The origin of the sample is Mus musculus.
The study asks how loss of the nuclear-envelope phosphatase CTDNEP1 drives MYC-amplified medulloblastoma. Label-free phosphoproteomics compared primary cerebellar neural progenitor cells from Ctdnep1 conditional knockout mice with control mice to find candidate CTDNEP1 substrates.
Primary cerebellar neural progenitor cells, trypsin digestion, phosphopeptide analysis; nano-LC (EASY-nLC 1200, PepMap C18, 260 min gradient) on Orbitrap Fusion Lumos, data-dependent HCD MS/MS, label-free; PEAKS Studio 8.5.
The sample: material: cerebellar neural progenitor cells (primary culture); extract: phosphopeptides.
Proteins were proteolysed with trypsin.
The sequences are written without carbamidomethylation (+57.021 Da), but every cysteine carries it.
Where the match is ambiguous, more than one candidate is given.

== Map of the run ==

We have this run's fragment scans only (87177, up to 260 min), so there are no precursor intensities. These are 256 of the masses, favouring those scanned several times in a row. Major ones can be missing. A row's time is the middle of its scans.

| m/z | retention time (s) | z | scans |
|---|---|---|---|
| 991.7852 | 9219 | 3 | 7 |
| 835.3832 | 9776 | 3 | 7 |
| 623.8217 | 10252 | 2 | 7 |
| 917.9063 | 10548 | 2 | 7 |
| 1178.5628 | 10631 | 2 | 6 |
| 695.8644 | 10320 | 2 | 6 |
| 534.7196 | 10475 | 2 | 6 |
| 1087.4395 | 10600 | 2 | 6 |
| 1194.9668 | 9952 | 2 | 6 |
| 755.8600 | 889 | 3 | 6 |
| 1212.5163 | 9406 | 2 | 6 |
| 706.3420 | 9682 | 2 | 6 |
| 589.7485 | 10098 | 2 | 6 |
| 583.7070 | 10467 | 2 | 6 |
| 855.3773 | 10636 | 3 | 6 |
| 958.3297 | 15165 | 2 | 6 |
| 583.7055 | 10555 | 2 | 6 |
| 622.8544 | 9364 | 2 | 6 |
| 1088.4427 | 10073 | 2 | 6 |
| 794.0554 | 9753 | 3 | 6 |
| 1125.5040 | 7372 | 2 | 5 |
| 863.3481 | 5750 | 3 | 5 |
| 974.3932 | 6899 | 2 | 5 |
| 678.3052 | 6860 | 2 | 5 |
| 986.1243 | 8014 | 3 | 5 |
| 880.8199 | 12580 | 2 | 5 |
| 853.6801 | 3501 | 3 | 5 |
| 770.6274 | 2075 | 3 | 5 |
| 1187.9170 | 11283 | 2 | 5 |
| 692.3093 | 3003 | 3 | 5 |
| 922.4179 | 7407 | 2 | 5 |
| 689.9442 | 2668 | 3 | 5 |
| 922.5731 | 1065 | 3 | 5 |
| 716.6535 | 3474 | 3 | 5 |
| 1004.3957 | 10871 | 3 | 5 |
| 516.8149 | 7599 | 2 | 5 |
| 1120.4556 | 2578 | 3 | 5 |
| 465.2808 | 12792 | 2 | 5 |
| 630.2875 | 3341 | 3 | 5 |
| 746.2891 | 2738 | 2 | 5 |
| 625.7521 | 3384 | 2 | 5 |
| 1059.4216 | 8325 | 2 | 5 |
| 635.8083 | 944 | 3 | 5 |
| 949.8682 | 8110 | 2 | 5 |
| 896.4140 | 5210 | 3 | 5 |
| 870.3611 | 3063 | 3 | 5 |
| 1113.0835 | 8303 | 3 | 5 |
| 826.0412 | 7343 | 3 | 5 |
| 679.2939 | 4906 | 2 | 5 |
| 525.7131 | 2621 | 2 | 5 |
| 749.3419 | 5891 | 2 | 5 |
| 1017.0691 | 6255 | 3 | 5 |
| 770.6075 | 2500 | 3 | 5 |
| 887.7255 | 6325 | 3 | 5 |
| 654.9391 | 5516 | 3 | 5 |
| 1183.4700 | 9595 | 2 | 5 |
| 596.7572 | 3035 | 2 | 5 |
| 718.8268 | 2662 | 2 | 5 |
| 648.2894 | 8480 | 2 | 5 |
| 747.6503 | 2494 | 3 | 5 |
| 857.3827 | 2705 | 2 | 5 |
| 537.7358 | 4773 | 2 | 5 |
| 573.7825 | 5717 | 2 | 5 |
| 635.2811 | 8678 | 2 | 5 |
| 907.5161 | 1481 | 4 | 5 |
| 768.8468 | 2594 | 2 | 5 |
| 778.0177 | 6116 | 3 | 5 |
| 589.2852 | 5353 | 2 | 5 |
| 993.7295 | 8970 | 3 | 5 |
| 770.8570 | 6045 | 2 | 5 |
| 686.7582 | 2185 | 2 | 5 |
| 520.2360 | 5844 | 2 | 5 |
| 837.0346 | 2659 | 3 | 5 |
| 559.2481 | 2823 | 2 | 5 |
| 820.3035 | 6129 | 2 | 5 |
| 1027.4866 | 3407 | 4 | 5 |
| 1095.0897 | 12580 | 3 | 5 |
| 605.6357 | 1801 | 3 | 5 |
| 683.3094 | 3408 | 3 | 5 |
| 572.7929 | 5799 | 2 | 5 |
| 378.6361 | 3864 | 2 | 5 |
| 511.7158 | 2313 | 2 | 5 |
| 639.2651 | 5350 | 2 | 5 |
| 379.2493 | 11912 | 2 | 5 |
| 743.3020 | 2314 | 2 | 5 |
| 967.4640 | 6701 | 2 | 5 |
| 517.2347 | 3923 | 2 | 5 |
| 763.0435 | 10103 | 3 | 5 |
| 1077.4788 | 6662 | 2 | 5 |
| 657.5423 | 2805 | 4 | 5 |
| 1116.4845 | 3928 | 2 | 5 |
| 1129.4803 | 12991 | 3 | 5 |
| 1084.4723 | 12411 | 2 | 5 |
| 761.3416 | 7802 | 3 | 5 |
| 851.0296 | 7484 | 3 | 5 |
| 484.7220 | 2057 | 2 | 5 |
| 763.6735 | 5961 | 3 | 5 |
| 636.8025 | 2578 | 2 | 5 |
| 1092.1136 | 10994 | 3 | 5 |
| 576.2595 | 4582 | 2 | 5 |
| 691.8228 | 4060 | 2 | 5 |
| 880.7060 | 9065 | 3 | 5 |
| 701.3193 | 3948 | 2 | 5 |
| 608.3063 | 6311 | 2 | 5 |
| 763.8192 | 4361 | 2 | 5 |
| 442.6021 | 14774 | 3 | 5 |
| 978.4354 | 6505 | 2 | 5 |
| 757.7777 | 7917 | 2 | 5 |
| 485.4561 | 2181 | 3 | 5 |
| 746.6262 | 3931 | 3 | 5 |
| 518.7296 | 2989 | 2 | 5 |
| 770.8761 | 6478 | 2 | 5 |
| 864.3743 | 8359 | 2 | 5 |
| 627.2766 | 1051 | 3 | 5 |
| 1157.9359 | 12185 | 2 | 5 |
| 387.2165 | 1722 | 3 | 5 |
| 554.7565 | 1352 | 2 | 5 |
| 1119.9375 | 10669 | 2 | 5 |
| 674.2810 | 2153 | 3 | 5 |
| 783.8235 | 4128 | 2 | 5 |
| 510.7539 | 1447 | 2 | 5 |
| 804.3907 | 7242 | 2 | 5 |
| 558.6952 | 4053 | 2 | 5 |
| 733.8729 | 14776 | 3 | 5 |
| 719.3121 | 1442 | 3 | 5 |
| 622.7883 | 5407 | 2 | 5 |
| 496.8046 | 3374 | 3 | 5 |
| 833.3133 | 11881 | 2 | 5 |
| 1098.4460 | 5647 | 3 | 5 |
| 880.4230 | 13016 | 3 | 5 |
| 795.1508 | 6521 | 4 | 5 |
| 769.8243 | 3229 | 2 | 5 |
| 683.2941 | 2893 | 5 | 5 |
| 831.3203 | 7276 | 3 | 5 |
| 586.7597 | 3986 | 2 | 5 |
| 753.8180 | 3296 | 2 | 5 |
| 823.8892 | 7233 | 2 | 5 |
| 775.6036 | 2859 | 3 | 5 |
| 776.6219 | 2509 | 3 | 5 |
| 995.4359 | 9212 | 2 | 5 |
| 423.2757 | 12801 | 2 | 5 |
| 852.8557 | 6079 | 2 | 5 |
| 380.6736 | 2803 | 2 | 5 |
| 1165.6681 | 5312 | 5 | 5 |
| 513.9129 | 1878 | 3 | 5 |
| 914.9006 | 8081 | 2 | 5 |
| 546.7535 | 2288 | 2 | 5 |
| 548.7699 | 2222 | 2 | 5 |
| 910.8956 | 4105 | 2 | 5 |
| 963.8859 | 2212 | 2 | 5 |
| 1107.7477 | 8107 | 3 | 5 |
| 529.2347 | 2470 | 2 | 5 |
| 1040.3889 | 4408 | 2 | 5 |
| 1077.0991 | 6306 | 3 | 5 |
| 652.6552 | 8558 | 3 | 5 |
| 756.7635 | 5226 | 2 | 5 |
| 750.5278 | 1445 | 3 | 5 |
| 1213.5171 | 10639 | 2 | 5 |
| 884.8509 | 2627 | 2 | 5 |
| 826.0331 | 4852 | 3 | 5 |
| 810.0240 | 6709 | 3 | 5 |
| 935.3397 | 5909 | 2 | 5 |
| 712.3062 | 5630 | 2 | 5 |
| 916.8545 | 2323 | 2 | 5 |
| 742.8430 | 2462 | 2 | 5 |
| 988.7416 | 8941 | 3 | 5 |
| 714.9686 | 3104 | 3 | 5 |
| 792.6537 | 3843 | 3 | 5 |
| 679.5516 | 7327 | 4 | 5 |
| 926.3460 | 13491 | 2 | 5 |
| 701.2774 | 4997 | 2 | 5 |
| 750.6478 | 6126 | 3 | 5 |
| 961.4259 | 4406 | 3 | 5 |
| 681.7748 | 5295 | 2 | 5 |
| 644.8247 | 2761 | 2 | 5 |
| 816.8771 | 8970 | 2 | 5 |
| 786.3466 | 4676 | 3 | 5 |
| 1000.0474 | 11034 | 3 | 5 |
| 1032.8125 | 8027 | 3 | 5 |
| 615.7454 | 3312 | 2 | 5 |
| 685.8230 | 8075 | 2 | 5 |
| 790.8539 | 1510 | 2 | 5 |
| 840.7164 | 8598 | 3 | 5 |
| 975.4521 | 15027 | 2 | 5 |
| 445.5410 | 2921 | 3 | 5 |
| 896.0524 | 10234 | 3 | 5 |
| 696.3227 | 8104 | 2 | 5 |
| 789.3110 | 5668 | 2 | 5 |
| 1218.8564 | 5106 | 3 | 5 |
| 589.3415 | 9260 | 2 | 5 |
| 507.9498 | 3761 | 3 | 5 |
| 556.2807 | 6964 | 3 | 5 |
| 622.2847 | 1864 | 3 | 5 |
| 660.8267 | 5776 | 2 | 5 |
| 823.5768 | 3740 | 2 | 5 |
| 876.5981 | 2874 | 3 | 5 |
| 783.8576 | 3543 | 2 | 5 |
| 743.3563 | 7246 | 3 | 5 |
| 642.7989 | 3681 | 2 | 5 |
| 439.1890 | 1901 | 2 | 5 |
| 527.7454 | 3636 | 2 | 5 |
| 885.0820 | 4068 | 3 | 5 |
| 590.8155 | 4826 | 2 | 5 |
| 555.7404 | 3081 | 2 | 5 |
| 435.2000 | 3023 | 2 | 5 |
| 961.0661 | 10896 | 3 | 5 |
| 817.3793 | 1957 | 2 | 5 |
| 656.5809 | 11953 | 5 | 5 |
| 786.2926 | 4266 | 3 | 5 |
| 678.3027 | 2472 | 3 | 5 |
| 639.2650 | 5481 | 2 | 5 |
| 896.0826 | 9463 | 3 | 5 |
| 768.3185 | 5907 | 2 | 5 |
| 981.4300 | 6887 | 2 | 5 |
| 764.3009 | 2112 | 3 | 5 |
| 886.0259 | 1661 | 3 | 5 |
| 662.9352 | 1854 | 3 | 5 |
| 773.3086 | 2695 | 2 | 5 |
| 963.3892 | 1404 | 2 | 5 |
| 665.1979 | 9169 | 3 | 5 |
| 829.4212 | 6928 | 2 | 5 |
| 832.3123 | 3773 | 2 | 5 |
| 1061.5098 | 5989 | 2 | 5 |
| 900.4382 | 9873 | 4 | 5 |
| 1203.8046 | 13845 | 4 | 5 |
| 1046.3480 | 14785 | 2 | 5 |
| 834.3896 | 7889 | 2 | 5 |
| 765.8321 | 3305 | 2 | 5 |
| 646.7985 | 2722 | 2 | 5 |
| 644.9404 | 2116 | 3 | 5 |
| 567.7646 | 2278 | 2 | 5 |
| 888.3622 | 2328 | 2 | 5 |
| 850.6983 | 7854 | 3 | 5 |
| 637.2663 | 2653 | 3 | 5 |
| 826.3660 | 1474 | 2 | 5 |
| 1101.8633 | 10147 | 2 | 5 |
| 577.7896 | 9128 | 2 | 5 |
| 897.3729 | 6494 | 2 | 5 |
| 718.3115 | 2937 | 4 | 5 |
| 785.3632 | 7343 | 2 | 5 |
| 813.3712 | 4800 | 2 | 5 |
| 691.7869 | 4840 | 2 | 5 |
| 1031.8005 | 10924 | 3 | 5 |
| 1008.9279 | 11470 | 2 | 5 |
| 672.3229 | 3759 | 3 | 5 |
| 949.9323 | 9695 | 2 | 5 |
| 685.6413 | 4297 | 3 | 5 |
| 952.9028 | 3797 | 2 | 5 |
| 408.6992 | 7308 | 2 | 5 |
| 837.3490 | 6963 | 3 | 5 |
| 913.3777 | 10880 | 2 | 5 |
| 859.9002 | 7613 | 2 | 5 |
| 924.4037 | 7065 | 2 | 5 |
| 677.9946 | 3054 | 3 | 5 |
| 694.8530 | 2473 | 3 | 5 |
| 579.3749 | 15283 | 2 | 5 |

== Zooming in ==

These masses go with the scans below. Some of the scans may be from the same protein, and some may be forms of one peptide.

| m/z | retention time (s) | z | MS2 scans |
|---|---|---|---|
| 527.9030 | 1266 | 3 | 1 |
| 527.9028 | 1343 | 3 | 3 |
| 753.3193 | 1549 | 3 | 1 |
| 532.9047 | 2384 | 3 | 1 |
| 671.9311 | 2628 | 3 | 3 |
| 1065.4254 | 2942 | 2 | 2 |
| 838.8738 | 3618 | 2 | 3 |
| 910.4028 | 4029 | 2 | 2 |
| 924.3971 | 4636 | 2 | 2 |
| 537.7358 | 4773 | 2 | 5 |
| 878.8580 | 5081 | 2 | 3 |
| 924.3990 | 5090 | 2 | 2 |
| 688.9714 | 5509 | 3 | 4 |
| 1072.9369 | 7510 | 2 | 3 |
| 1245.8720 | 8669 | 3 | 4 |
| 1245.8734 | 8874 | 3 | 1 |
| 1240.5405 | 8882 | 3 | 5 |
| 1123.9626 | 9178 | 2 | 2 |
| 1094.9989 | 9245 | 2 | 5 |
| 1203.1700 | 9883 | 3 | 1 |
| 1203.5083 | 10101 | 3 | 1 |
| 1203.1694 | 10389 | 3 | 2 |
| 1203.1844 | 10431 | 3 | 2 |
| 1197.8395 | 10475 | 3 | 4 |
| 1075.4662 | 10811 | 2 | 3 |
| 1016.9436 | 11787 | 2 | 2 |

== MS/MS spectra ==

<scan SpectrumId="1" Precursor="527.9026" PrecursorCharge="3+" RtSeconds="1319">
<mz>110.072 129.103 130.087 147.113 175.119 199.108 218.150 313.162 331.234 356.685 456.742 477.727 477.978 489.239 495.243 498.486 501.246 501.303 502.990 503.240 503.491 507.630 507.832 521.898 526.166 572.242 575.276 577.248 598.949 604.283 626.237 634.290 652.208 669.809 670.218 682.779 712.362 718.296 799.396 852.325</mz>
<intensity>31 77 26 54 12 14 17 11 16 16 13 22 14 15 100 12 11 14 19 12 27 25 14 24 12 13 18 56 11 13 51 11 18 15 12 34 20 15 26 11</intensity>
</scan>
Candidate sequences:
#1 RS[Phospho]SDGSLSHEDLAK, low, 55%
#2 RSS[Phospho]DGSLSHEDLAK, low, 45%
The fragments leave the site open.
Marked peaks, taking the likeliest candidate: imm. H = 110.072; y1-H2O = 129.103; y1-NH3 = 130.087; y1 = 147.113; y2 = 218.150; b3-H3PO4 = 313.162; y3 = 331.234; y6^2 = 356.685; y8^2 = 456.742; parent-H3PO4^3 = 495.243; parent-H2O^3 = 521.898; b4 = 526.166; b6-H3PO4 = 572.242; b11-H3PO4^2 = 577.248; b11^2 = 626.237; b6-H2O = 652.208; b6 = 670.218; b12^2 = 682.779; y6 = 712.362; b13^2 = 718.296; y7 = 799.396; b8-H2O = 852.325

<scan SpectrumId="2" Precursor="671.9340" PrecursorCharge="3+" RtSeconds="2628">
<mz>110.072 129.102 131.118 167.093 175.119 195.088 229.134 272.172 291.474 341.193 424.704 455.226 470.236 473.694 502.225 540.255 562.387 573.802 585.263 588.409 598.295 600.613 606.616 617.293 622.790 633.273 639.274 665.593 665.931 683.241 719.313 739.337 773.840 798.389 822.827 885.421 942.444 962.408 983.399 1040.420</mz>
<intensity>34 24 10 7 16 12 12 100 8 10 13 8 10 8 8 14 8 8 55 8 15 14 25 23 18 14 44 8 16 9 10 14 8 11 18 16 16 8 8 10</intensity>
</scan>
Candidate sequences:
#1 TERDT[Phospho]PGHGSGWAET[Phospho]PR, high, 95%
Marked peaks: imm. H = 110.072; internal GH-CO = 167.093; y1 = 175.119; internal GH = 195.088; y2 = 272.172; b4 = 502.225; y10-H3PO4^2 = 540.255; b5-H3PO4 = 585.263; y12-H3PO4^2 = 617.293; parent-H3PO4^3 = 639.274; parent-H2O^3 = 665.931; b5 = 683.241; b7-H3PO4 = 739.337; y7-H3PO4 = 798.389; b15-H3PO4^2 = 822.827; y8-H3PO4 = 885.421; y9-H3PO4 = 942.444; y8 = 983.399; y9 = 1040.420

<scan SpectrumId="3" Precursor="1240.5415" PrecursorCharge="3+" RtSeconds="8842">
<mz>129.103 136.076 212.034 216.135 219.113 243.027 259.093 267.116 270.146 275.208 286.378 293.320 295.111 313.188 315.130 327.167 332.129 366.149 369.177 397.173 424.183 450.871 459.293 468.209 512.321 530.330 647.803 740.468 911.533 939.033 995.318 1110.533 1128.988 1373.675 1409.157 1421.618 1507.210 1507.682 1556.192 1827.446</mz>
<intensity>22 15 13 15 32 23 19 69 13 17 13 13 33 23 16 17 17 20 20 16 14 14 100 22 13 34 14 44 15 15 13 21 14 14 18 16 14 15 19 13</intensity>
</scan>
Candidate sequences:
#1 YMAENPTAGVVQEEEEDNLEYDS[Phospho]DGNPIAPSKK, high, 85%
Marked peaks: y1-H2O = 129.103; imm. Y = 136.076; internal SK = 216.135; internal EE = 259.093; a2 = 267.116; internal PTA = 270.146; y2 = 275.208; b2 = 295.111; internal PSK = 313.188; internal AEN = 315.130; internal PTAG = 327.167; internal MAE = 332.129; b3 = 366.149; y4 = 459.293; y5-H2O = 512.321; y5 = 530.330; y7 = 740.468; y9 = 911.533; y13-H3PO4 = 1373.675; y25^2 = 1421.618; y28-H3PO4^2 = 1507.210; y28^2 = 1556.192

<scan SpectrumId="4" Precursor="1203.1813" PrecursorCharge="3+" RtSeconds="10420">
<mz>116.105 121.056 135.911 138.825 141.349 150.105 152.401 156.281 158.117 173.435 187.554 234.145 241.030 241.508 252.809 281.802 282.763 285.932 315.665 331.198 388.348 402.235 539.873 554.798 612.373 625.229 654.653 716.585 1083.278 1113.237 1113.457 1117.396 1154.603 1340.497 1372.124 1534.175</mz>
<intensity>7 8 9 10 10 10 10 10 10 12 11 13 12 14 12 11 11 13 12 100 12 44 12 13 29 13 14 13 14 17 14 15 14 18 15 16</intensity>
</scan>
Candidate sequences:
#1 YM[Oxidation]AENPTAGVVQEEEEDNLEYDS[Phospho]DGNPIAPSK, low, 50%
#2 YM[Oxidation]AENPTAGVVQEEEEDNLEY[Phospho]DSDGNPIAPSK, very low, 5%
The fragments leave the site open.
Marked peaks, taking the likeliest candidate: y2 = 234.145; y3 = 331.198; y4 = 402.235; y6 = 612.373; b5 = 625.229

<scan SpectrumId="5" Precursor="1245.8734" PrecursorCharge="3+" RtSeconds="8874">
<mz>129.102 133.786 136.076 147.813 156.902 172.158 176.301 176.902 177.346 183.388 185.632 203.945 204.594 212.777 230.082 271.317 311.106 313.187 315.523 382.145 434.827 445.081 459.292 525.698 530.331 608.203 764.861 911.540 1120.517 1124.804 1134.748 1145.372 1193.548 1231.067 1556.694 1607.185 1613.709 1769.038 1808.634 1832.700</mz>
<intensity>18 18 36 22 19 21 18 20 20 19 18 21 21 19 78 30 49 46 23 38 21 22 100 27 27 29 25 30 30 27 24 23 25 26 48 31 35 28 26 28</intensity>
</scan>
Relative to scan 3, this peptide measures about 16.00 Da heavier. Recurring here: that scan's y4, y5 and y9. Moved by the same mass: scan 3's b2 to 311.106, b3 to 382.145.
Candidate sequences:
#1 YM[Oxidation]AENPTAGVVQEEEEDNLEYDS[Phospho]DGNPIAPSKK, low, 55%
Marked peaks: y1-H2O = 129.102; imm. Y = 136.076; b2 = 311.106; internal PSK = 313.187; b3 = 382.145; y4 = 459.292; y5 = 530.331; b5-NH3 = 608.203; y9 = 911.540; y11 = 1193.548

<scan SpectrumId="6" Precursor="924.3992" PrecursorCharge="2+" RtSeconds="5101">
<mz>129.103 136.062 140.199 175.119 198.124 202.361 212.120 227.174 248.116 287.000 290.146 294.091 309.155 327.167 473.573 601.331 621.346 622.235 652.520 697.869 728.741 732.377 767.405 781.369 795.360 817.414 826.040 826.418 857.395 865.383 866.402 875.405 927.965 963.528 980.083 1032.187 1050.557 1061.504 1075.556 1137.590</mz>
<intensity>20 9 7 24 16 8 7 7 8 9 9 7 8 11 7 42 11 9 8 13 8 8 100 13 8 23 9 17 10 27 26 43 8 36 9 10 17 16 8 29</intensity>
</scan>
Candidate sequences:
#1 TSS[Phospho]KESSPVPS[Phospho]PTLDR, high, 90%
#2 T[Phospho]SSKESSPVPS[Phospho]PTLDR, very low, 5%
The fragments leave the site open.
Marked peaks, taking the likeliest candidate: y1 = 175.119; y2 = 290.146; y5 = 601.331; y13-H3PO4^2 = 697.869; y7-H3PO4 = 767.405; y14-H3PO4^2 = 781.369; y7 = 865.383; parent-H3PO4^2 = 875.405; y9-H3PO4 = 963.528; y10-H3PO4 = 1050.557; y9 = 1061.504; y11-H3PO4 = 1137.590

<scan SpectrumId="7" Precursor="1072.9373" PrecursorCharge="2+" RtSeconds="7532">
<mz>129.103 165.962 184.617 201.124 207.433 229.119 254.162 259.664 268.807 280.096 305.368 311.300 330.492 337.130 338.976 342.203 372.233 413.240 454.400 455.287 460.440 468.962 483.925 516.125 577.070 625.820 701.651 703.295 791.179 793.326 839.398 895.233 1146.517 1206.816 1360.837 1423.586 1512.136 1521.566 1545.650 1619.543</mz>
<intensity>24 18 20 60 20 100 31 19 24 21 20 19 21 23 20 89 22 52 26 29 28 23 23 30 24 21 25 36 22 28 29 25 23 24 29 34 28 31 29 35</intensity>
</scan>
Candidate sequences:
#1 DIILAPES[Phospho]CEGSPSSAHS[Phospho]K, low, 40%
#2 DIILAPES[Phospho]CEGSPSS[Phospho]AHSK, very low, 20%
#3 DIILAPESCEGS[Phospho]PSSAHS[Phospho]K, very low, 10%
#4 DIILAPES[Phospho]CEGSPS[Phospho]SAHSK, very low, 10%
The fragments leave the site open.
Marked peaks, taking the likeliest candidate: y1-H2O = 129.103; a2 = 201.124; b2 = 229.119; b3 = 342.203; b4 = 455.287; y7 = 793.326; y9-H3PO4 = 839.398; y14-H3PO4 = 1521.566; y14 = 1619.543

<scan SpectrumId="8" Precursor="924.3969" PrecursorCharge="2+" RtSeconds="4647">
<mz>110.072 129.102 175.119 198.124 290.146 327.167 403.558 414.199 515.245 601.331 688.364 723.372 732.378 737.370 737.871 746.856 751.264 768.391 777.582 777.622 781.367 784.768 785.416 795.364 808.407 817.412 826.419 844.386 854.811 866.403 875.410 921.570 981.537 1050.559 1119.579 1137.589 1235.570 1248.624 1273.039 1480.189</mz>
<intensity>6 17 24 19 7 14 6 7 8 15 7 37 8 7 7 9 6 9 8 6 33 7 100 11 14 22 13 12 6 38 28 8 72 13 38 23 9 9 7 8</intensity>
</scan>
Same precursor as scan 6, but 8 min earlier. A modification may sit on another residue here, which would move the fragments between the two sites. Recurring here: scan 6's y1, y2 and y5.
Candidate sequences:
#1 TSS[Phospho]KESS[Phospho]PVPSPTLDR, high, 85%
#2 T[Phospho]SSKESS[Phospho]PVPSPTLDR, very low, 5%
The fragments leave the site open.
Marked peaks, taking the likeliest candidate: y1 = 175.119; y2 = 290.146; b5-H3PO4 = 515.245; y5 = 601.331; y6 = 688.364; y13^2 = 746.856; y7-NH3 = 768.391; y14-H3PO4^2 = 781.367; y7 = 785.416; parent-H3PO4^2 = 875.410; y9 = 981.537; y10-H3PO4 = 1050.559; y11-H3PO4 = 1137.589; y11 = 1235.570

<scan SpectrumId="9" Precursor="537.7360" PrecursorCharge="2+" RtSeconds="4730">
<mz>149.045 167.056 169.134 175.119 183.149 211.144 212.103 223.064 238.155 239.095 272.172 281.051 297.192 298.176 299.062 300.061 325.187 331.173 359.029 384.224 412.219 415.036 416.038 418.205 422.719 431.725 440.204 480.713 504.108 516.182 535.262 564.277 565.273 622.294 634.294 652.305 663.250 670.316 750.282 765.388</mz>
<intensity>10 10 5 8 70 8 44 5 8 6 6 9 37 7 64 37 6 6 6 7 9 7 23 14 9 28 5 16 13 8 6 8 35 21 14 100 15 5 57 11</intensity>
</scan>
Candidate sequences:
#1 GGPISFSS[Phospho]SR, low, 40%
#2 GGPISFSSS[Phospho]R, low, 40%
#3 GGPISFS[Phospho]SSR, very low, 15%
The fragments leave the site open.
Marked peaks, taking the likeliest candidate: y1 = 175.119; internal PI-CO = 183.149; internal PI = 211.144; b3 = 212.103; a4 = 297.192; internal PIS = 298.176; b4 = 325.187; y3-H3PO4 = 331.173; a5 = 384.224; b5 = 412.219; y4-H3PO4 = 418.205; y8-H3PO4^2 = 431.725; y8^2 = 480.713; y4 = 516.182; y5-H3PO4 = 565.273; y6-H3PO4 = 652.305; y5 = 663.250; y6 = 750.282; y7-H3PO4 = 765.388

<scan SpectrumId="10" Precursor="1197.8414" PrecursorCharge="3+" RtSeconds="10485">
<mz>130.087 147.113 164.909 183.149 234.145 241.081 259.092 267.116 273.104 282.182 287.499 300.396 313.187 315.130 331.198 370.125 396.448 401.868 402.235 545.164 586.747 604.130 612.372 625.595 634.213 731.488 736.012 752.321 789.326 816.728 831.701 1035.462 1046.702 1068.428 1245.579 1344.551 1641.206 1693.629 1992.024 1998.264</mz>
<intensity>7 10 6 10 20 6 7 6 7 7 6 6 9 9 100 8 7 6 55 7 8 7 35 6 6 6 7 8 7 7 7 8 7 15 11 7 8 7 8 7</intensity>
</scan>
Compared with scan 3, the neutral mass is about 128.10 Da lighter. Shifted by that mass: scan 3's y2 to 147.113 (y1 here), y4 to 331.198 (y3 here), y5 to 402.235 (y4 here), y7 to 612.372 (y6 here).
Candidate sequences:
#1 YMAENPTAGVVQEEEEDNLEYDS[Phospho]DGNPIAPSK, low, 60%
Marked peaks: y1-NH3 = 130.087; y1 = 147.113; y2 = 234.145; internal EE-H2O = 241.081; internal EE = 259.092; a2 = 267.116; internal PIA = 282.182; y3-H2O = 313.187; internal AEN = 315.130; y3 = 331.198; y4 = 402.235; y6 = 612.372; b7-H2O = 789.326; y12-H3PO4 = 1245.579

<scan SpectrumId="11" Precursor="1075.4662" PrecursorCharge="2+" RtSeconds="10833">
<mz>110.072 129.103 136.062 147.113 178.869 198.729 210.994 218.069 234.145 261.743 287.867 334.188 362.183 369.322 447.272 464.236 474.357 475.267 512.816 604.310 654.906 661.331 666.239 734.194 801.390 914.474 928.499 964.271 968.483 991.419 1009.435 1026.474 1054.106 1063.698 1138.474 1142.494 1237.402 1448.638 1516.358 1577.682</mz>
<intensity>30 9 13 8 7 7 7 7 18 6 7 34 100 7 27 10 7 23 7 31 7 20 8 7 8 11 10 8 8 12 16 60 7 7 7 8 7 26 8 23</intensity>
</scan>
Candidate sequences:
#1 [Gln->pyro-Glu]-QLHIEGAS[Phospho]LELSDDDTESK, very high, 98%
Marked peaks: imm. H = 110.072; y1-H2O = 129.103; y1 = 147.113; y2 = 234.145; a3 = 334.188; b3 = 362.183; a4 = 447.272; y4 = 464.236; b4 = 475.267; b5 = 604.310; b6 = 661.331; b8-H3PO4 = 801.390; b9-H3PO4 = 914.474; y9-H2O = 991.419; y9 = 1009.435; parent-H3PO4^2 = 1026.474; y10 = 1138.474; y14-H3PO4 = 1448.638; y15-H3PO4 = 1577.682

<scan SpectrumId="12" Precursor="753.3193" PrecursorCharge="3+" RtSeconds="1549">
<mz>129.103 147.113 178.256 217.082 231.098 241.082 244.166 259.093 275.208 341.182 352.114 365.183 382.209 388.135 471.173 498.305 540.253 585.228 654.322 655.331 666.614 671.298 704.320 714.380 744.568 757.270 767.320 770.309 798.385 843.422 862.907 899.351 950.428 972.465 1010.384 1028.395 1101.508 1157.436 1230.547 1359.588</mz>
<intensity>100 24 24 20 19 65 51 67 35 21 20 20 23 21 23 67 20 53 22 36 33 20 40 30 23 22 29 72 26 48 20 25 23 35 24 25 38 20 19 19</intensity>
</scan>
Candidate sequences:
#1 KAQAVSEEEEEEEGQSSS[Phospho]PK, moderate, 75%
#2 KAQAVSEEEEEEEGQSS[Phospho]SPK, very low, 15%
#3 KAQAVSEEEEEEEGQS[Phospho]SSPK, very low, 10%
The fragments leave the site open.
Marked peaks, taking the likeliest candidate: y1-H2O = 129.103; y1 = 147.113; internal SE = 217.082; internal EE-CO = 231.098; internal EE-H2O = 241.082; y2 = 244.166; internal EE = 259.093; b4-NH3 = 382.209; internal EEE = 388.135; b5 = 498.305; y5 = 585.228; b12-H2O^2 = 671.298; b7 = 714.380; y7 = 770.309; b8 = 843.422; y8 = 899.351; b9 = 972.465; y9-H2O = 1010.384; y9 = 1028.395; b10 = 1101.508; y10 = 1157.436; b11 = 1230.547; b12 = 1359.588

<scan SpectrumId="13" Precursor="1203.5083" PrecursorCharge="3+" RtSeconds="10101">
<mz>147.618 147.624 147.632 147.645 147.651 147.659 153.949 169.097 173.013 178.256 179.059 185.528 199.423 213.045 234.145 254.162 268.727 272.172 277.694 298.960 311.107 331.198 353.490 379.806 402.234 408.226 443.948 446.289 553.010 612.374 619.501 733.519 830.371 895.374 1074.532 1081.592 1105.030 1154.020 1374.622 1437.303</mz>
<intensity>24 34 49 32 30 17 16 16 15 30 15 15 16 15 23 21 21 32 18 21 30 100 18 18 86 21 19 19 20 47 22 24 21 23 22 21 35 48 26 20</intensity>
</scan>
Candidate sequences:
#1 YM[Oxidation]AENPTAGVVQEEEEDNLEYDS[Phospho]DGNPIAPSK isolated at M+1, low, 60%
Marked peaks: y2 = 234.145; b2 = 311.107; y3 = 331.198; y4 = 402.234; y6 = 612.374; b8-CH4SO = 830.371; y13-H3PO4 = 1374.622

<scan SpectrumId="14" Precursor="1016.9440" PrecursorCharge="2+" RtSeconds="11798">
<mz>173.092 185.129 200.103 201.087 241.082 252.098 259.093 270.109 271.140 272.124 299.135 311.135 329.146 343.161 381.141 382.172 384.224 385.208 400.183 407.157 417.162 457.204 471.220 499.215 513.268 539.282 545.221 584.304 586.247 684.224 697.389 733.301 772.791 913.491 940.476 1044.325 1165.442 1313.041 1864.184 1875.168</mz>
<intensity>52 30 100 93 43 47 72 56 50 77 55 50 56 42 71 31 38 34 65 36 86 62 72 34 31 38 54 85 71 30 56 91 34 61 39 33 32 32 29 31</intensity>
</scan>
Candidate sequences:
#1 AEAQALLQDYVSTQS[Phospho]AEE, high, 90%
#2 AEAQALLQDYVS[Phospho]TQSAEE, very low, 5%
The fragments leave the site open.
Marked peaks, taking the likeliest candidate: a2 = 173.092; internal AL = 185.129; internal AQ = 200.103; b2 = 201.087; y2-H2O = 259.093; internal AQA = 271.140; b3 = 272.124; internal EAQ-H2O = 311.135; internal EAQ = 329.146; b4-H2O = 382.172; internal AQAL = 384.224; b4 = 400.183; internal QDY = 407.157; y4-H3PO4 = 417.162; b5 = 471.220; y5-H3PO4 = 545.221; b6 = 584.304; b7 = 697.389; y7-H3PO4 = 733.301; b9 = 940.476

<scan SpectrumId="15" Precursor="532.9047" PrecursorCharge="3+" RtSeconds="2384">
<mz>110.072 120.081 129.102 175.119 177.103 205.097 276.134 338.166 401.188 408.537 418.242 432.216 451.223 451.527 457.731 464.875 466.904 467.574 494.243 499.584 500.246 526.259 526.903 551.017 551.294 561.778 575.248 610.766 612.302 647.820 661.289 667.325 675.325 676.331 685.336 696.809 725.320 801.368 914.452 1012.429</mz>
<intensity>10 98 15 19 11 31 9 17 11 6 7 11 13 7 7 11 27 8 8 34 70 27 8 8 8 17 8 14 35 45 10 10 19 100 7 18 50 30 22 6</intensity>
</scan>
Candidate sequences:
#1 FGATAHLGS[Phospho]PCKDR, very high, 99%
Marked peaks: imm. H = 110.072; imm. F = 120.081; y1 = 175.119; a2 = 177.103; b2 = 205.097; b3 = 276.134; y5^2 = 338.166; y7-H3PO4^2 = 401.188; y3 = 418.242; y8-H3PO4^2 = 457.731; y12^3 = 464.875; parent-H3PO4^3 = 500.246; y9-H3PO4^2 = 526.259; parent-H2O^3 = 526.903; y10-H3PO4^2 = 561.778; y9^2 = 575.248; y10^2 = 610.766; y11-H3PO4^2 = 612.302; y12-H3PO4^2 = 647.820; y11^2 = 661.289; y5 = 675.325; y13-H3PO4^2 = 676.331; y12^2 = 696.809; y13^2 = 725.320; y7-H3PO4 = 801.368; y8-H3PO4 = 914.452; y8 = 1012.429

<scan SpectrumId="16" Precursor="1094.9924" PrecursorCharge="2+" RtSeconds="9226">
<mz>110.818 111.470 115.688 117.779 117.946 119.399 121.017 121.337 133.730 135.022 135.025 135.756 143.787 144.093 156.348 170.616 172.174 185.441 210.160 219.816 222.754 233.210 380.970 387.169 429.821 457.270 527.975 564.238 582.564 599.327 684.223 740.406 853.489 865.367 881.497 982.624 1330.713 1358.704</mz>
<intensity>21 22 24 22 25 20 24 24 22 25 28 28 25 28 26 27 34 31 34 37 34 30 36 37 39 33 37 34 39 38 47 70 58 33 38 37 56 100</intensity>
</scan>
Candidate sequences:
#1 RAEAQALLQDYVSTQS[Phospho]AEE, very low, 15%
#2 RAEAQALLQDYVST[Phospho]QSAEE, very low, 10%
#3 RAEAQALLQDYVS[Phospho]TQSAEE, very low, 10%
The fragments leave the site open.
Marked peaks, taking the likeliest candidate: b7 = 740.406; b8 = 853.489; a12 = 1330.713; b12 = 1358.704

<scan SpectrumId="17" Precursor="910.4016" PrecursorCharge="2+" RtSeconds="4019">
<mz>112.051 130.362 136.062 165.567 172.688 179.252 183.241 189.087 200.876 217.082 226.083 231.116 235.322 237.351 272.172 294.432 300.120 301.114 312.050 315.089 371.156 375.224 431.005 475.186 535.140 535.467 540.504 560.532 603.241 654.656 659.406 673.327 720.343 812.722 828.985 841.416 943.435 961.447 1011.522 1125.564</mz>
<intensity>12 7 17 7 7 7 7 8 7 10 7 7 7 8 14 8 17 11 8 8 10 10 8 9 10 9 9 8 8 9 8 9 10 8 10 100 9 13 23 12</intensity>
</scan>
Candidate sequences:
#1 GDQVS[Phospho]QNGLPAEQGSPR, high, 90%
Marked peaks: y2 = 272.172; b3 = 301.114; y6 = 673.327; y8 = 841.416; y10 = 1011.522; y11 = 1125.564

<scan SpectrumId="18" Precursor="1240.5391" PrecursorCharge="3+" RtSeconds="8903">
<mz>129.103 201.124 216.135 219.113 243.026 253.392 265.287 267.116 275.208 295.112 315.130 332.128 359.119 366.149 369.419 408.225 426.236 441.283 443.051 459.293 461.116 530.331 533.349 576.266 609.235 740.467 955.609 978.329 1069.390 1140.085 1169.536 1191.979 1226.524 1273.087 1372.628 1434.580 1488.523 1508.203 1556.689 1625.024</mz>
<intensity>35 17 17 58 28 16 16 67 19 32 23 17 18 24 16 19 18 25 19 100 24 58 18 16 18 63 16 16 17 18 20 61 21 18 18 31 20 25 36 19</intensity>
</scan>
The same precursor as scan 3. Shared peaks include scan 3's b2, b3, y2, y4, y5 and y7.
Candidate sequences:
#1 YMAENPTAGVVQEEEEDNLEYDS[Phospho]DGNPIAPSKK, low, 55%
Marked peaks: y1-H2O = 129.103; a2 = 267.116; y2 = 275.208; b2 = 295.112; internal AEN = 315.130; internal MAE = 332.128; internal EDN = 359.119; b3 = 366.149; internal PTAGV = 426.236; y4-H2O = 441.283; y4 = 459.293; y5 = 530.331; b5 = 609.235; y7 = 740.467; b13-H2O = 1372.628

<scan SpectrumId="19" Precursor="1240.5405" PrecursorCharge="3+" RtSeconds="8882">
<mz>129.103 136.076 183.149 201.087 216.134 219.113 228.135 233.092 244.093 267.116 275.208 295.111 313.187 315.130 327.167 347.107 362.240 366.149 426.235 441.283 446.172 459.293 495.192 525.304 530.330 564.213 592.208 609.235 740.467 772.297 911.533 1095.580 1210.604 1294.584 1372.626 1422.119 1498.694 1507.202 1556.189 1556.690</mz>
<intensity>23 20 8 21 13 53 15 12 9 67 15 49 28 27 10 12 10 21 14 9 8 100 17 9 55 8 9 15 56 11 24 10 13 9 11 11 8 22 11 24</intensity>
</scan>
The same precursor as scan 3. The peaks in common include that scan's b2, b3, y2, y4, y5, y7, y9 and y28^2.
Candidate sequences:
#1 YMAENPTAGVVQEEEEDNLEYDS[Phospho]DGNPIAPSKK, high, 90%
Marked peaks: y1-H2O = 129.103; imm. Y = 136.076; internal AE = 201.087; internal SK = 216.134; internal VQ = 228.135; internal EN = 244.093; a2 = 267.116; y2 = 275.208; b2 = 295.111; internal PSK = 313.187; internal AEN = 315.130; internal PTAG = 327.167; y3 = 362.240; b3 = 366.149; internal PTAGV = 426.235; y4-H2O = 441.283; internal MAEN = 446.172; y4 = 459.293; b4 = 495.192; internal PTAGVV = 525.304; y5 = 530.330; b5-NH3 = 592.208; b5 = 609.235; y7 = 740.467; y9 = 911.533; y11-H3PO4 = 1095.580; y12-H3PO4 = 1210.604; y23-H3PO4^2 = 1294.584; b13-H2O = 1372.626; y28-H3PO4^2 = 1507.202; y28^2 = 1556.189; y28^2 iso1 = 1556.690

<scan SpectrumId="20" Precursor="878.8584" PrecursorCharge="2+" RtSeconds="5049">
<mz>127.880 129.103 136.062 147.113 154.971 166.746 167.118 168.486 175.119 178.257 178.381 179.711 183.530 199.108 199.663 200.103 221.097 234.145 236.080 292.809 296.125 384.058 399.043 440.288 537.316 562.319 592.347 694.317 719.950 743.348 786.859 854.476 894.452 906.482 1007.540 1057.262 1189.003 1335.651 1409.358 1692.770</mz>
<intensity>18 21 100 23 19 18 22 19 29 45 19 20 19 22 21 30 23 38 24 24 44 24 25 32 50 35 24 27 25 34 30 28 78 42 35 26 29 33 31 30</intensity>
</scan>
Candidate sequences:
#1 AQS[Phospho]TDS[Phospho]LGTSSSLQSK, low, 40%
#2 AQS[Phospho]T[Phospho]DSLGTSSSLQSK, very low, 35%
#3 AQST[Phospho]DS[Phospho]LGTSSSLQSK, very low, 15%
The fragments leave the site open.
Marked peaks, taking the likeliest candidate: y1-H2O = 129.103; y1 = 147.113; b2 = 200.103; y2 = 234.145; y5 = 562.319; y9 = 894.452; y10 = 1007.540

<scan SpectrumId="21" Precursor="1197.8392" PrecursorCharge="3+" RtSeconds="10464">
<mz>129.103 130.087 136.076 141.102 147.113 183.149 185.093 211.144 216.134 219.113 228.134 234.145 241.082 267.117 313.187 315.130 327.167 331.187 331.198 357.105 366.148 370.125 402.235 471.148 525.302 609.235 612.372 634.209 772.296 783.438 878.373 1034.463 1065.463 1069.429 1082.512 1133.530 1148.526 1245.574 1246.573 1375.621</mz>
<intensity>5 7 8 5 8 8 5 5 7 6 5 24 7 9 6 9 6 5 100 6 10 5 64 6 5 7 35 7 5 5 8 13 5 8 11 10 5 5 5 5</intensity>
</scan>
Relative to scan 19, this peptide measures about 128.10 Da lighter. Shared peaks include scan 19's b3 and b5. Shifted by that mass: that scan's y4 to 331.198 (y3 here), y5 to 402.235 (y4 here), y7 to 612.372 (y6 here), y9 to 783.438 (y8 here).
Candidate sequences:
#1 YMAENPTAGVVQEEEEDNLEYDS[Phospho]DGNPIAPSK, high, 90%
Marked peaks: y1-H2O = 129.103; y1-NH3 = 130.087; imm. Y = 136.076; y1 = 147.113; internal PI-CO = 183.149; internal PS = 185.093; internal PI = 211.144; y2-H2O = 216.134; internal VQ = 228.134; y2 = 234.145; a2 = 267.117; y3-H2O = 313.187; internal AEN = 315.130; internal PTAG = 327.167; y3 = 331.198; b3 = 366.148; y4 = 402.235; internal PTAGVV = 525.302; b5 = 609.235; y6 = 612.372; y8 = 783.438; b8 = 878.373; b10 = 1034.463; y10 = 1065.463; y11-H3PO4 = 1082.512; b11 = 1133.530; y12-H3PO4 = 1245.574; y12-H3PO4 iso1 = 1246.573

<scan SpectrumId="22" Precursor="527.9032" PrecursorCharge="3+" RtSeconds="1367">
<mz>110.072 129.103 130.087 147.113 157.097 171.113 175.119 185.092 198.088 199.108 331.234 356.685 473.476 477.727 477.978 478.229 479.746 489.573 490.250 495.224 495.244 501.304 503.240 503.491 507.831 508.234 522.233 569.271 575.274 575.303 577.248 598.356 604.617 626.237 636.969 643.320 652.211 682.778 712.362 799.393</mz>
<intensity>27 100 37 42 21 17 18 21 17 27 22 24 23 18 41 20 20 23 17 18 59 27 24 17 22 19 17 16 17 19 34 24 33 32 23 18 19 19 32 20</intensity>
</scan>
Candidate sequences:
#1 RSS[Phospho]DGSLSHEDLAK, low, 40%
#2 RS[Phospho]SDGSLSHEDLAK, very low, 35%
#3 RSSDGS[Phospho]LSHEDLAK, very low, 10%
The fragments leave the site open.
Marked peaks, taking the likeliest candidate: imm. H = 110.072; y1-H2O = 129.103; y1-NH3 = 130.087; y1 = 147.113; y3 = 331.234; y6^2 = 356.685; internal HEDL = 495.224; parent-H3PO4^3 = 495.244; y5 = 575.303; b11-H3PO4^2 = 577.248; b11^2 = 626.237; b6-H2O = 652.211; b12^2 = 682.778; y6 = 712.362; y7 = 799.393

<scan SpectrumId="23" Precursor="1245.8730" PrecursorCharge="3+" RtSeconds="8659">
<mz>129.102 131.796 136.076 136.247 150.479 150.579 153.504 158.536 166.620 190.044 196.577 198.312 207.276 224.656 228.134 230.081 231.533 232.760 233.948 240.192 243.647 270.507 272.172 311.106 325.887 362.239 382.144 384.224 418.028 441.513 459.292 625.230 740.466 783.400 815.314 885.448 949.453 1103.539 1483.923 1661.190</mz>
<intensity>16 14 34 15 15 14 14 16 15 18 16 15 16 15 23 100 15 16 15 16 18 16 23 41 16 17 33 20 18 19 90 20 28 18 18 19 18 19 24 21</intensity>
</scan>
Candidate sequences:
#1 YM[Oxidation]AENPTAGVVQEEEEDNLEYDS[Phospho]DGNPIAPSKK, low, 40%
#2 YM[Oxidation]AENPTAGVVQEEEEDNLEY[Phospho]DSDGNPIAPSKK, very low, 10%
#3 YM[Oxidation]AENPT[Phospho]AGVVQEEEEDNLEYDSDGNPIAPSKK, very low, 5%
The fragments leave the site open.
Marked peaks, taking the likeliest candidate: y1-H2O = 129.102; imm. Y = 136.076; internal AGV = 228.134; b2 = 311.106; y3 = 362.239; b3 = 382.144; internal GVVQ = 384.224; y4 = 459.292; b5 = 625.230; y7 = 740.466

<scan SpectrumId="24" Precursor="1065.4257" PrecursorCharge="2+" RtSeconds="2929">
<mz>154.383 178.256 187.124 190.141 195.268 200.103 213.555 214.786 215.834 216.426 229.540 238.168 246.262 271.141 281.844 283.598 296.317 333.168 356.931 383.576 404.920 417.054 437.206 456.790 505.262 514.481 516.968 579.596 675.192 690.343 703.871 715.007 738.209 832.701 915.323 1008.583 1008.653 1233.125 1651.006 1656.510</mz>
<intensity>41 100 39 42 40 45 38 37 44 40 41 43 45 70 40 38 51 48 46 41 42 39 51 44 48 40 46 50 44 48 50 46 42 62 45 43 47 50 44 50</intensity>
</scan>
Candidate sequences:
#1 AQAVS[Phospho]EEEEEEEGQSSSPK, low, 60%
Marked peaks: b2 = 200.103; b3 = 271.141; y5 = 505.262; y7 = 690.343

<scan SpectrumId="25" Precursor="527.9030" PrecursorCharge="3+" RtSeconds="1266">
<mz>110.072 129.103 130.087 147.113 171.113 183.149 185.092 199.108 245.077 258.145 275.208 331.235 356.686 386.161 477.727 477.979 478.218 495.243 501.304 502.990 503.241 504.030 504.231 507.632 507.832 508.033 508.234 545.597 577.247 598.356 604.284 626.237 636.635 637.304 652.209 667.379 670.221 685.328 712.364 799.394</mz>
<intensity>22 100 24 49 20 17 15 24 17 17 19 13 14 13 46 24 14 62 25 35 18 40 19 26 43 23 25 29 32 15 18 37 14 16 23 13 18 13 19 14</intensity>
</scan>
Candidate sequences:
#1 RSS[Phospho]DGSLSHEDLAK, low, 45%
#2 RS[Phospho]SDGSLSHEDLAK, low, 40%
#3 RSSDGS[Phospho]LSHEDLAK, very low, 5%
The fragments leave the site open.
Marked peaks, taking the likeliest candidate: imm. H = 110.072; y1-H2O = 129.103; y1-NH3 = 130.087; y1 = 147.113; internal GSL = 258.145; y3 = 331.235; y6^2 = 356.686; parent-H3PO4^3 = 495.243; b11-H3PO4^2 = 577.247; b11^2 = 626.237; b6-H2O = 652.209; b6 = 670.221; b7-H3PO4 = 685.328; y6 = 712.364; y7 = 799.394

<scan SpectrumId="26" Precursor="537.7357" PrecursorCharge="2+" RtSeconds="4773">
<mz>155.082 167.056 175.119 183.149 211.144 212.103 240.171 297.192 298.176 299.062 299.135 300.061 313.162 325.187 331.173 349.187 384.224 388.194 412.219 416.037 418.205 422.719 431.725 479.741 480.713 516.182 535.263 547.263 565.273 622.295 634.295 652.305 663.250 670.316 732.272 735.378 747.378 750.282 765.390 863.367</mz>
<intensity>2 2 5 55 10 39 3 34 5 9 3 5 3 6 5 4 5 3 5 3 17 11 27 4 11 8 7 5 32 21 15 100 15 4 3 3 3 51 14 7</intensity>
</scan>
Candidate sequences:
#1 GGPISFS[Phospho]SSR, very low, 35%
#2 GGPISFSSS[Phospho]R, very low, 35%
#3 GGPISFSS[Phospho]SR, very low, 30%
The fragments leave the site open.
Marked peaks, taking the likeliest candidate: internal GP = 155.082; y1 = 175.119; internal PI-CO = 183.149; internal PI = 211.144; b3 = 212.103; a4 = 297.192; internal PIS = 298.176; b4 = 325.187; y3-H2O = 331.173; y3 = 349.187; a5 = 384.224; b5 = 412.219; y4-H3PO4 = 418.205; y8-H3PO4^2 = 431.725; y8^2 = 480.713; y4 = 516.182; y5-H3PO4 = 565.273; y6-H3PO4 = 652.305; y5 = 663.250; y6-H2O = 732.272; y6 = 750.282; y7-H3PO4 = 765.390; y7 = 863.367

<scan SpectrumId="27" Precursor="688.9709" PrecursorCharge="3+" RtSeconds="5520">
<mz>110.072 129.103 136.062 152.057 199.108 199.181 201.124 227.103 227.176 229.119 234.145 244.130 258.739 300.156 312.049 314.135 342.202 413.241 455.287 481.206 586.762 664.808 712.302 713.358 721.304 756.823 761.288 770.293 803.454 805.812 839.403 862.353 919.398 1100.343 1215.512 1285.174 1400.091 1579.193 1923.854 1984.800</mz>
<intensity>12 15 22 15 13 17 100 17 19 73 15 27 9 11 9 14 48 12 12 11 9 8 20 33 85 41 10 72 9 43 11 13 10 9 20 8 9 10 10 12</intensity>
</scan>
Candidate sequences:
#1 DIILAPESCEGS[Phospho]PSSAHSK, high, 85%
Marked peaks: imm. H = 110.072; y1-H2O = 129.103; internal PE-CO = 199.108; internal II-CO = 199.181; a2 = 201.124; internal PE = 227.103; internal II = 227.176; b2 = 229.119; y2 = 234.145; internal PES = 314.135; b3 = 342.202; b4 = 455.287; y7 = 713.358; y14-H3PO4^2 = 721.304; y15-H3PO4^2 = 756.823; y14-H2O^2 = 761.288; y14^2 = 770.293; y15^2 = 805.812; y9-H3PO4 = 839.403; y16^2 = 862.353; y12-H3PO4 = 1215.512

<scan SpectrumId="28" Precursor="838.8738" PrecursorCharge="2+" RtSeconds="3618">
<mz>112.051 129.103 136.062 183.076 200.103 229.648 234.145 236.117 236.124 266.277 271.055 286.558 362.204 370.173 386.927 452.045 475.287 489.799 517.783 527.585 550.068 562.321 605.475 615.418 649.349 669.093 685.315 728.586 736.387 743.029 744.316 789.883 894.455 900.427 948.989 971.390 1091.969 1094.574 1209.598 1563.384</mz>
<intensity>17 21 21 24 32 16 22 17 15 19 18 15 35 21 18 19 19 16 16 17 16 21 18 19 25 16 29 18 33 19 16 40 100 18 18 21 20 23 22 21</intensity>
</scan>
Candidate sequences:
#1 AQS[Phospho]TDSLGTSSSLQSK, high, 85%
#2 AQST[Phospho]DSLGTSSSLQSK, very low, 15%
The fragments leave the site open.
Marked peaks, taking the likeliest candidate: y1-H2O = 129.103; b2-NH3 = 183.076; b2 = 200.103; y2 = 234.145; y3 = 362.204; b4-H3PO4 = 370.173; y4 = 475.287; y5 = 562.321; y6 = 649.349; b7-H3PO4 = 685.315; y7 = 736.387; parent-H3PO4^2 = 789.883; y9 = 894.455; y11 = 1094.574; y12 = 1209.598

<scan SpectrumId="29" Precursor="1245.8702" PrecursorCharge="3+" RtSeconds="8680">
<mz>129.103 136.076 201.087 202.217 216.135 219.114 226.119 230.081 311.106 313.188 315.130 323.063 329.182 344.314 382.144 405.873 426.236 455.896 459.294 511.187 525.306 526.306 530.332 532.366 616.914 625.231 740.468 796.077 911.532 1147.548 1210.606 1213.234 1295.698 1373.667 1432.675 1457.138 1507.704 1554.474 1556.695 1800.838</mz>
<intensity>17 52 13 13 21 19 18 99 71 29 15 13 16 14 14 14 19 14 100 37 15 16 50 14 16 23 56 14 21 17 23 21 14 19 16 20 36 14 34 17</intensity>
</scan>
Compared with scan 3, this peptide measures about 15.99 Da heavier. Shared peaks include scan 3's y4, y5, y7 and y9. Moved by the same mass: scan 3's b2 to 311.106, b3 to 382.144.
Candidate sequences:
#1 YM[Oxidation]AENPTAGVVQEEEEDNLEYDS[Phospho]DGNPIAPSKK, high, 90%
Marked peaks: y1-H2O = 129.103; imm. Y = 136.076; internal AE = 201.087; internal SK = 216.135; b2 = 311.106; internal PSK = 313.188; internal AEN = 315.130; internal TAGV = 329.182; b3 = 382.144; internal PTAGV = 426.236; y4 = 459.294; b4 = 511.187; internal PTAGVV = 525.306; y5 = 530.332; b5 = 625.231; y7 = 740.468; y9 = 911.532; y12-H3PO4 = 1210.606; y13-H3PO4 = 1373.667; y26^2 = 1457.138

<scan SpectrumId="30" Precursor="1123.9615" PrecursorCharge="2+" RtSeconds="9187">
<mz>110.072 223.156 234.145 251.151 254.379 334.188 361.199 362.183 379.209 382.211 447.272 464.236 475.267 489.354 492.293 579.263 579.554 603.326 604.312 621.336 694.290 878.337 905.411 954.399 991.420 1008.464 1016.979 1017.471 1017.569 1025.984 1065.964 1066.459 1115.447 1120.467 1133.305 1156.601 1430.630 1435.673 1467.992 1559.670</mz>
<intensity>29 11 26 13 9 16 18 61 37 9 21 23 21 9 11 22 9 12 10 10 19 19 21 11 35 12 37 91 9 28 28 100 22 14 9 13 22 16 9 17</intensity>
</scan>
Candidate sequences:
#1 QLHIEGAS[Phospho]LELS[Phospho]DDDTESK, very high, 99%
Marked peaks: imm. H = 110.072; internal LH-CO = 223.156; y2 = 234.145; internal LH = 251.151; b3-H2O = 361.199; b3-NH3 = 362.183; b3 = 379.209; y4 = 464.236; b4-NH3 = 475.267; b4 = 492.293; y5 = 579.263; b5-H2O = 603.326; b5-NH3 = 604.312; b5 = 621.336; y6 = 694.290; y8-H3PO4 = 878.337; y17-H3PO4^2 = 954.399; y9-H3PO4 = 991.420; parent-NH3^2 = 1115.447; y10-H3PO4 = 1120.467

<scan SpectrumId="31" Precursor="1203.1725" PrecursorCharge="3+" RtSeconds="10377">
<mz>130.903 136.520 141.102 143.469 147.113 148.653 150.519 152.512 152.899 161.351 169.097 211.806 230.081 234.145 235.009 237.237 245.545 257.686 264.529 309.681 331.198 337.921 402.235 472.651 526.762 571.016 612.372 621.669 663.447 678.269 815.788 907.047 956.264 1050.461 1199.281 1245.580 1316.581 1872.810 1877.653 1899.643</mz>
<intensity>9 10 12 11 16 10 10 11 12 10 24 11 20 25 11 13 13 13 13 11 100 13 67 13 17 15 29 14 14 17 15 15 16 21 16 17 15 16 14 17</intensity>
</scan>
Compared with scan 21, this peptide measures about 16.00 Da heavier. Recurring here: that scan's y1, y2, y3, y4 and y6. Shifted by that mass: that scan's b10 to 1050.461.
Candidate sequences:
#1 YM[Oxidation]AENPTAGVVQEEEEDNLEYDS[Phospho]DGNPIAPSK, low, 60%
Marked peaks: y1 = 147.113; y2 = 234.145; y3 = 331.198; y4 = 402.235; y6 = 612.372; b10 = 1050.461; y12-H3PO4 = 1245.580

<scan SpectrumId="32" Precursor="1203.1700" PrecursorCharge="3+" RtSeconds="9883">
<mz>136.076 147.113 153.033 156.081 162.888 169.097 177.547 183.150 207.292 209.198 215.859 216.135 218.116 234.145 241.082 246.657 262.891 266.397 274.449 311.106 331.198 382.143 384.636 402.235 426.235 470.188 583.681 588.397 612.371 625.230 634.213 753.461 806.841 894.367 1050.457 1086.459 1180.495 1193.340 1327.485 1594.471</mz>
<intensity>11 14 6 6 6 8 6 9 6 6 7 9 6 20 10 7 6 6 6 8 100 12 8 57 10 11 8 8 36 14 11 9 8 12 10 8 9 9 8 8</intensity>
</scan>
Compared with scan 21, this peptide measures about 15.99 Da heavier. Recurring here: that scan's y1, y2, y3, y4 and y6. Shifted by that mass: scan 21's b3 to 382.143, b5 to 625.230, b8 to 894.367, b10 to 1050.457.
Candidate sequences:
#1 YM[Oxidation]AENPTAGVVQEEEEDNLEYDS[Phospho]DGNPIAPSK, high, 90%
Marked peaks: imm. Y = 136.076; y1 = 147.113; internal AP = 169.097; y2-H2O = 216.135; y2 = 234.145; b2 = 311.106; y3 = 331.198; b3 = 382.143; y4 = 402.235; internal PTAGV = 426.235; y6 = 612.371; b5 = 625.230; b8 = 894.367; b10 = 1050.457; y11 = 1180.495

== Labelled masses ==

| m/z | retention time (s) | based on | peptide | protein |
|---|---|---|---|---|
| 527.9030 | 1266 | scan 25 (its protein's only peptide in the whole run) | RSS[Phospho]DGSLSHEDLAK (site uncertain) | Ppfia1 (rests on one peptide) |
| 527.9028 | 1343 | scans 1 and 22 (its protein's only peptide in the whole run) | RS[Phospho]SDGSLSHEDLAK (site uncertain) | Ppfia1 (rests on one peptide) |
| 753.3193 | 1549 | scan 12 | KAQAVSEEEEEEEGQSSS[Phospho]PK (site uncertain) | Ddx24 |
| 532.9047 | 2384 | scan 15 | FGATAHLGS[Phospho]PCKDR | Ddx24 |
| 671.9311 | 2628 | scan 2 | TERDT[Phospho]PGHGSGWAET[Phospho]PR | Sf3b1 |
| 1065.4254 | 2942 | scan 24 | AQAVS[Phospho]EEEEEEEGQSSSPK (uncertain) | Ddx24, if the peptide is right |
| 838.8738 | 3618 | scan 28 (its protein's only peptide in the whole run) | AQS[Phospho]TDSLGTSSSLQSK (site uncertain) | Rabep1 (rests on one peptide) |
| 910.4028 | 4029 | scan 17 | GDQVS[Phospho]QNGLPAEQGSPR | Sptbn1 |
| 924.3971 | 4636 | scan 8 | TSS[Phospho]KESS[Phospho]PVPSPTLDR (site uncertain) | Sptbn1 |
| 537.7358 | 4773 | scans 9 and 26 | GGPISFSS[Phospho]SR (site uncertain) | Myh10 |
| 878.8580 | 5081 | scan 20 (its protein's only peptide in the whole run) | AQS[Phospho]TDS[Phospho]LGTSSSLQSK (site uncertain) | Rabep1 (rests on one peptide) |
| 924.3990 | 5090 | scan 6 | TSS[Phospho]KESSPVPS[Phospho]PTLDR (site uncertain) | Sptbn1 |
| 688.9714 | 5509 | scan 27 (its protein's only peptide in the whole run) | DIILAPESCEGS[Phospho]PSSAHSK | Llgl1 (rests on one peptide) |
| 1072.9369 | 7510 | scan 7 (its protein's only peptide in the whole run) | DIILAPES[Phospho]CEGSPSSAHS[Phospho]K (only a guess) | Llgl1, if the peptide is right (rests on one peptide) |
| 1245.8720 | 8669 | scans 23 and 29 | YM[Oxidation]AENPTAGVVQEEEEDNLEYDS[Phospho]DGNPIAPSKK | Ddx42 |
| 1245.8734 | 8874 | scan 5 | YM[Oxidation]AENPTAGVVQEEEEDNLEYDS[Phospho]DGNPIAPSKK (uncertain) | Ddx42, if the peptide is right |
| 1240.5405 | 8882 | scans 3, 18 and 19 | YMAENPTAGVVQEEEEDNLEYDS[Phospho]DGNPIAPSKK | Ddx42 |
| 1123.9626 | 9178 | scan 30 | QLHIEGAS[Phospho]LELS[Phospho]DDDTESK | Myh10 |
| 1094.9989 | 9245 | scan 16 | RAEAQALLQDYVSTQS[Phospho]AEE (only a guess) | Aarsd1, if the peptide is right |
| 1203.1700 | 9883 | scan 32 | YM[Oxidation]AENPTAGVVQEEEEDNLEYDS[Phospho]DGNPIAPSK | Ddx42 |
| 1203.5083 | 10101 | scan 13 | YM[Oxidation]AENPTAGVVQEEEEDNLEYDS[Phospho]DGNPIAPSK isolated at M+1 (uncertain) | Ddx42, if the peptide is right |
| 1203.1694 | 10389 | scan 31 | YM[Oxidation]AENPTAGVVQEEEEDNLEYDS[Phospho]DGNPIAPSK (uncertain) | Ddx42, if the peptide is right |
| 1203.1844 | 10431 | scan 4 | YM[Oxidation]AENPTAGVVQEEEEDNLEYDS[Phospho]DGNPIAPSK (only a guess) | Ddx42, if the peptide is right |
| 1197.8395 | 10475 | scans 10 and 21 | YMAENPTAGVVQEEEEDNLEYDS[Phospho]DGNPIAPSK | Ddx42 |
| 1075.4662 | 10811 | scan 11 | [Gln->pyro-Glu]-QLHIEGAS[Phospho]LELSDDDTESK | Myh10 |
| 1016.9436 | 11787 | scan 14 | AEAQALLQDYVSTQS[Phospho]AEE (site uncertain) | Aarsd1 |

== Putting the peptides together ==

- Scans 3, 19, 21, 29 and 32: 2 peptides of ATP-dependent RNA helicase DDX42 (Ddx42, Q810A7). These scans cover residues 163-195 of its 929 residues. Scans 4, 5, 10, 13, 18, 23 and 31 may belong here too.
- Scans 6, 8 and 17: 2 peptides of Spectrin beta chain, non-erythrocytic 1 (Sptbn1, Q62261). These scans cover residues 2123-2139 and 2158-2173 of its 2363 residues.
- Scans 9, 11, 26 and 30: 2 peptides of Myosin-10 (Myh10, Q61879). These scans cover residues 1931-1940 and 1945-1963 of its 1976 residues.
- Scans 12 and 15: 2 peptides of ATP-dependent RNA helicase DDX24 (Ddx24, Q9ESV0). These scans cover residues 75-94 and 280-293 of its 857 residues. Scan 24 may belong here too.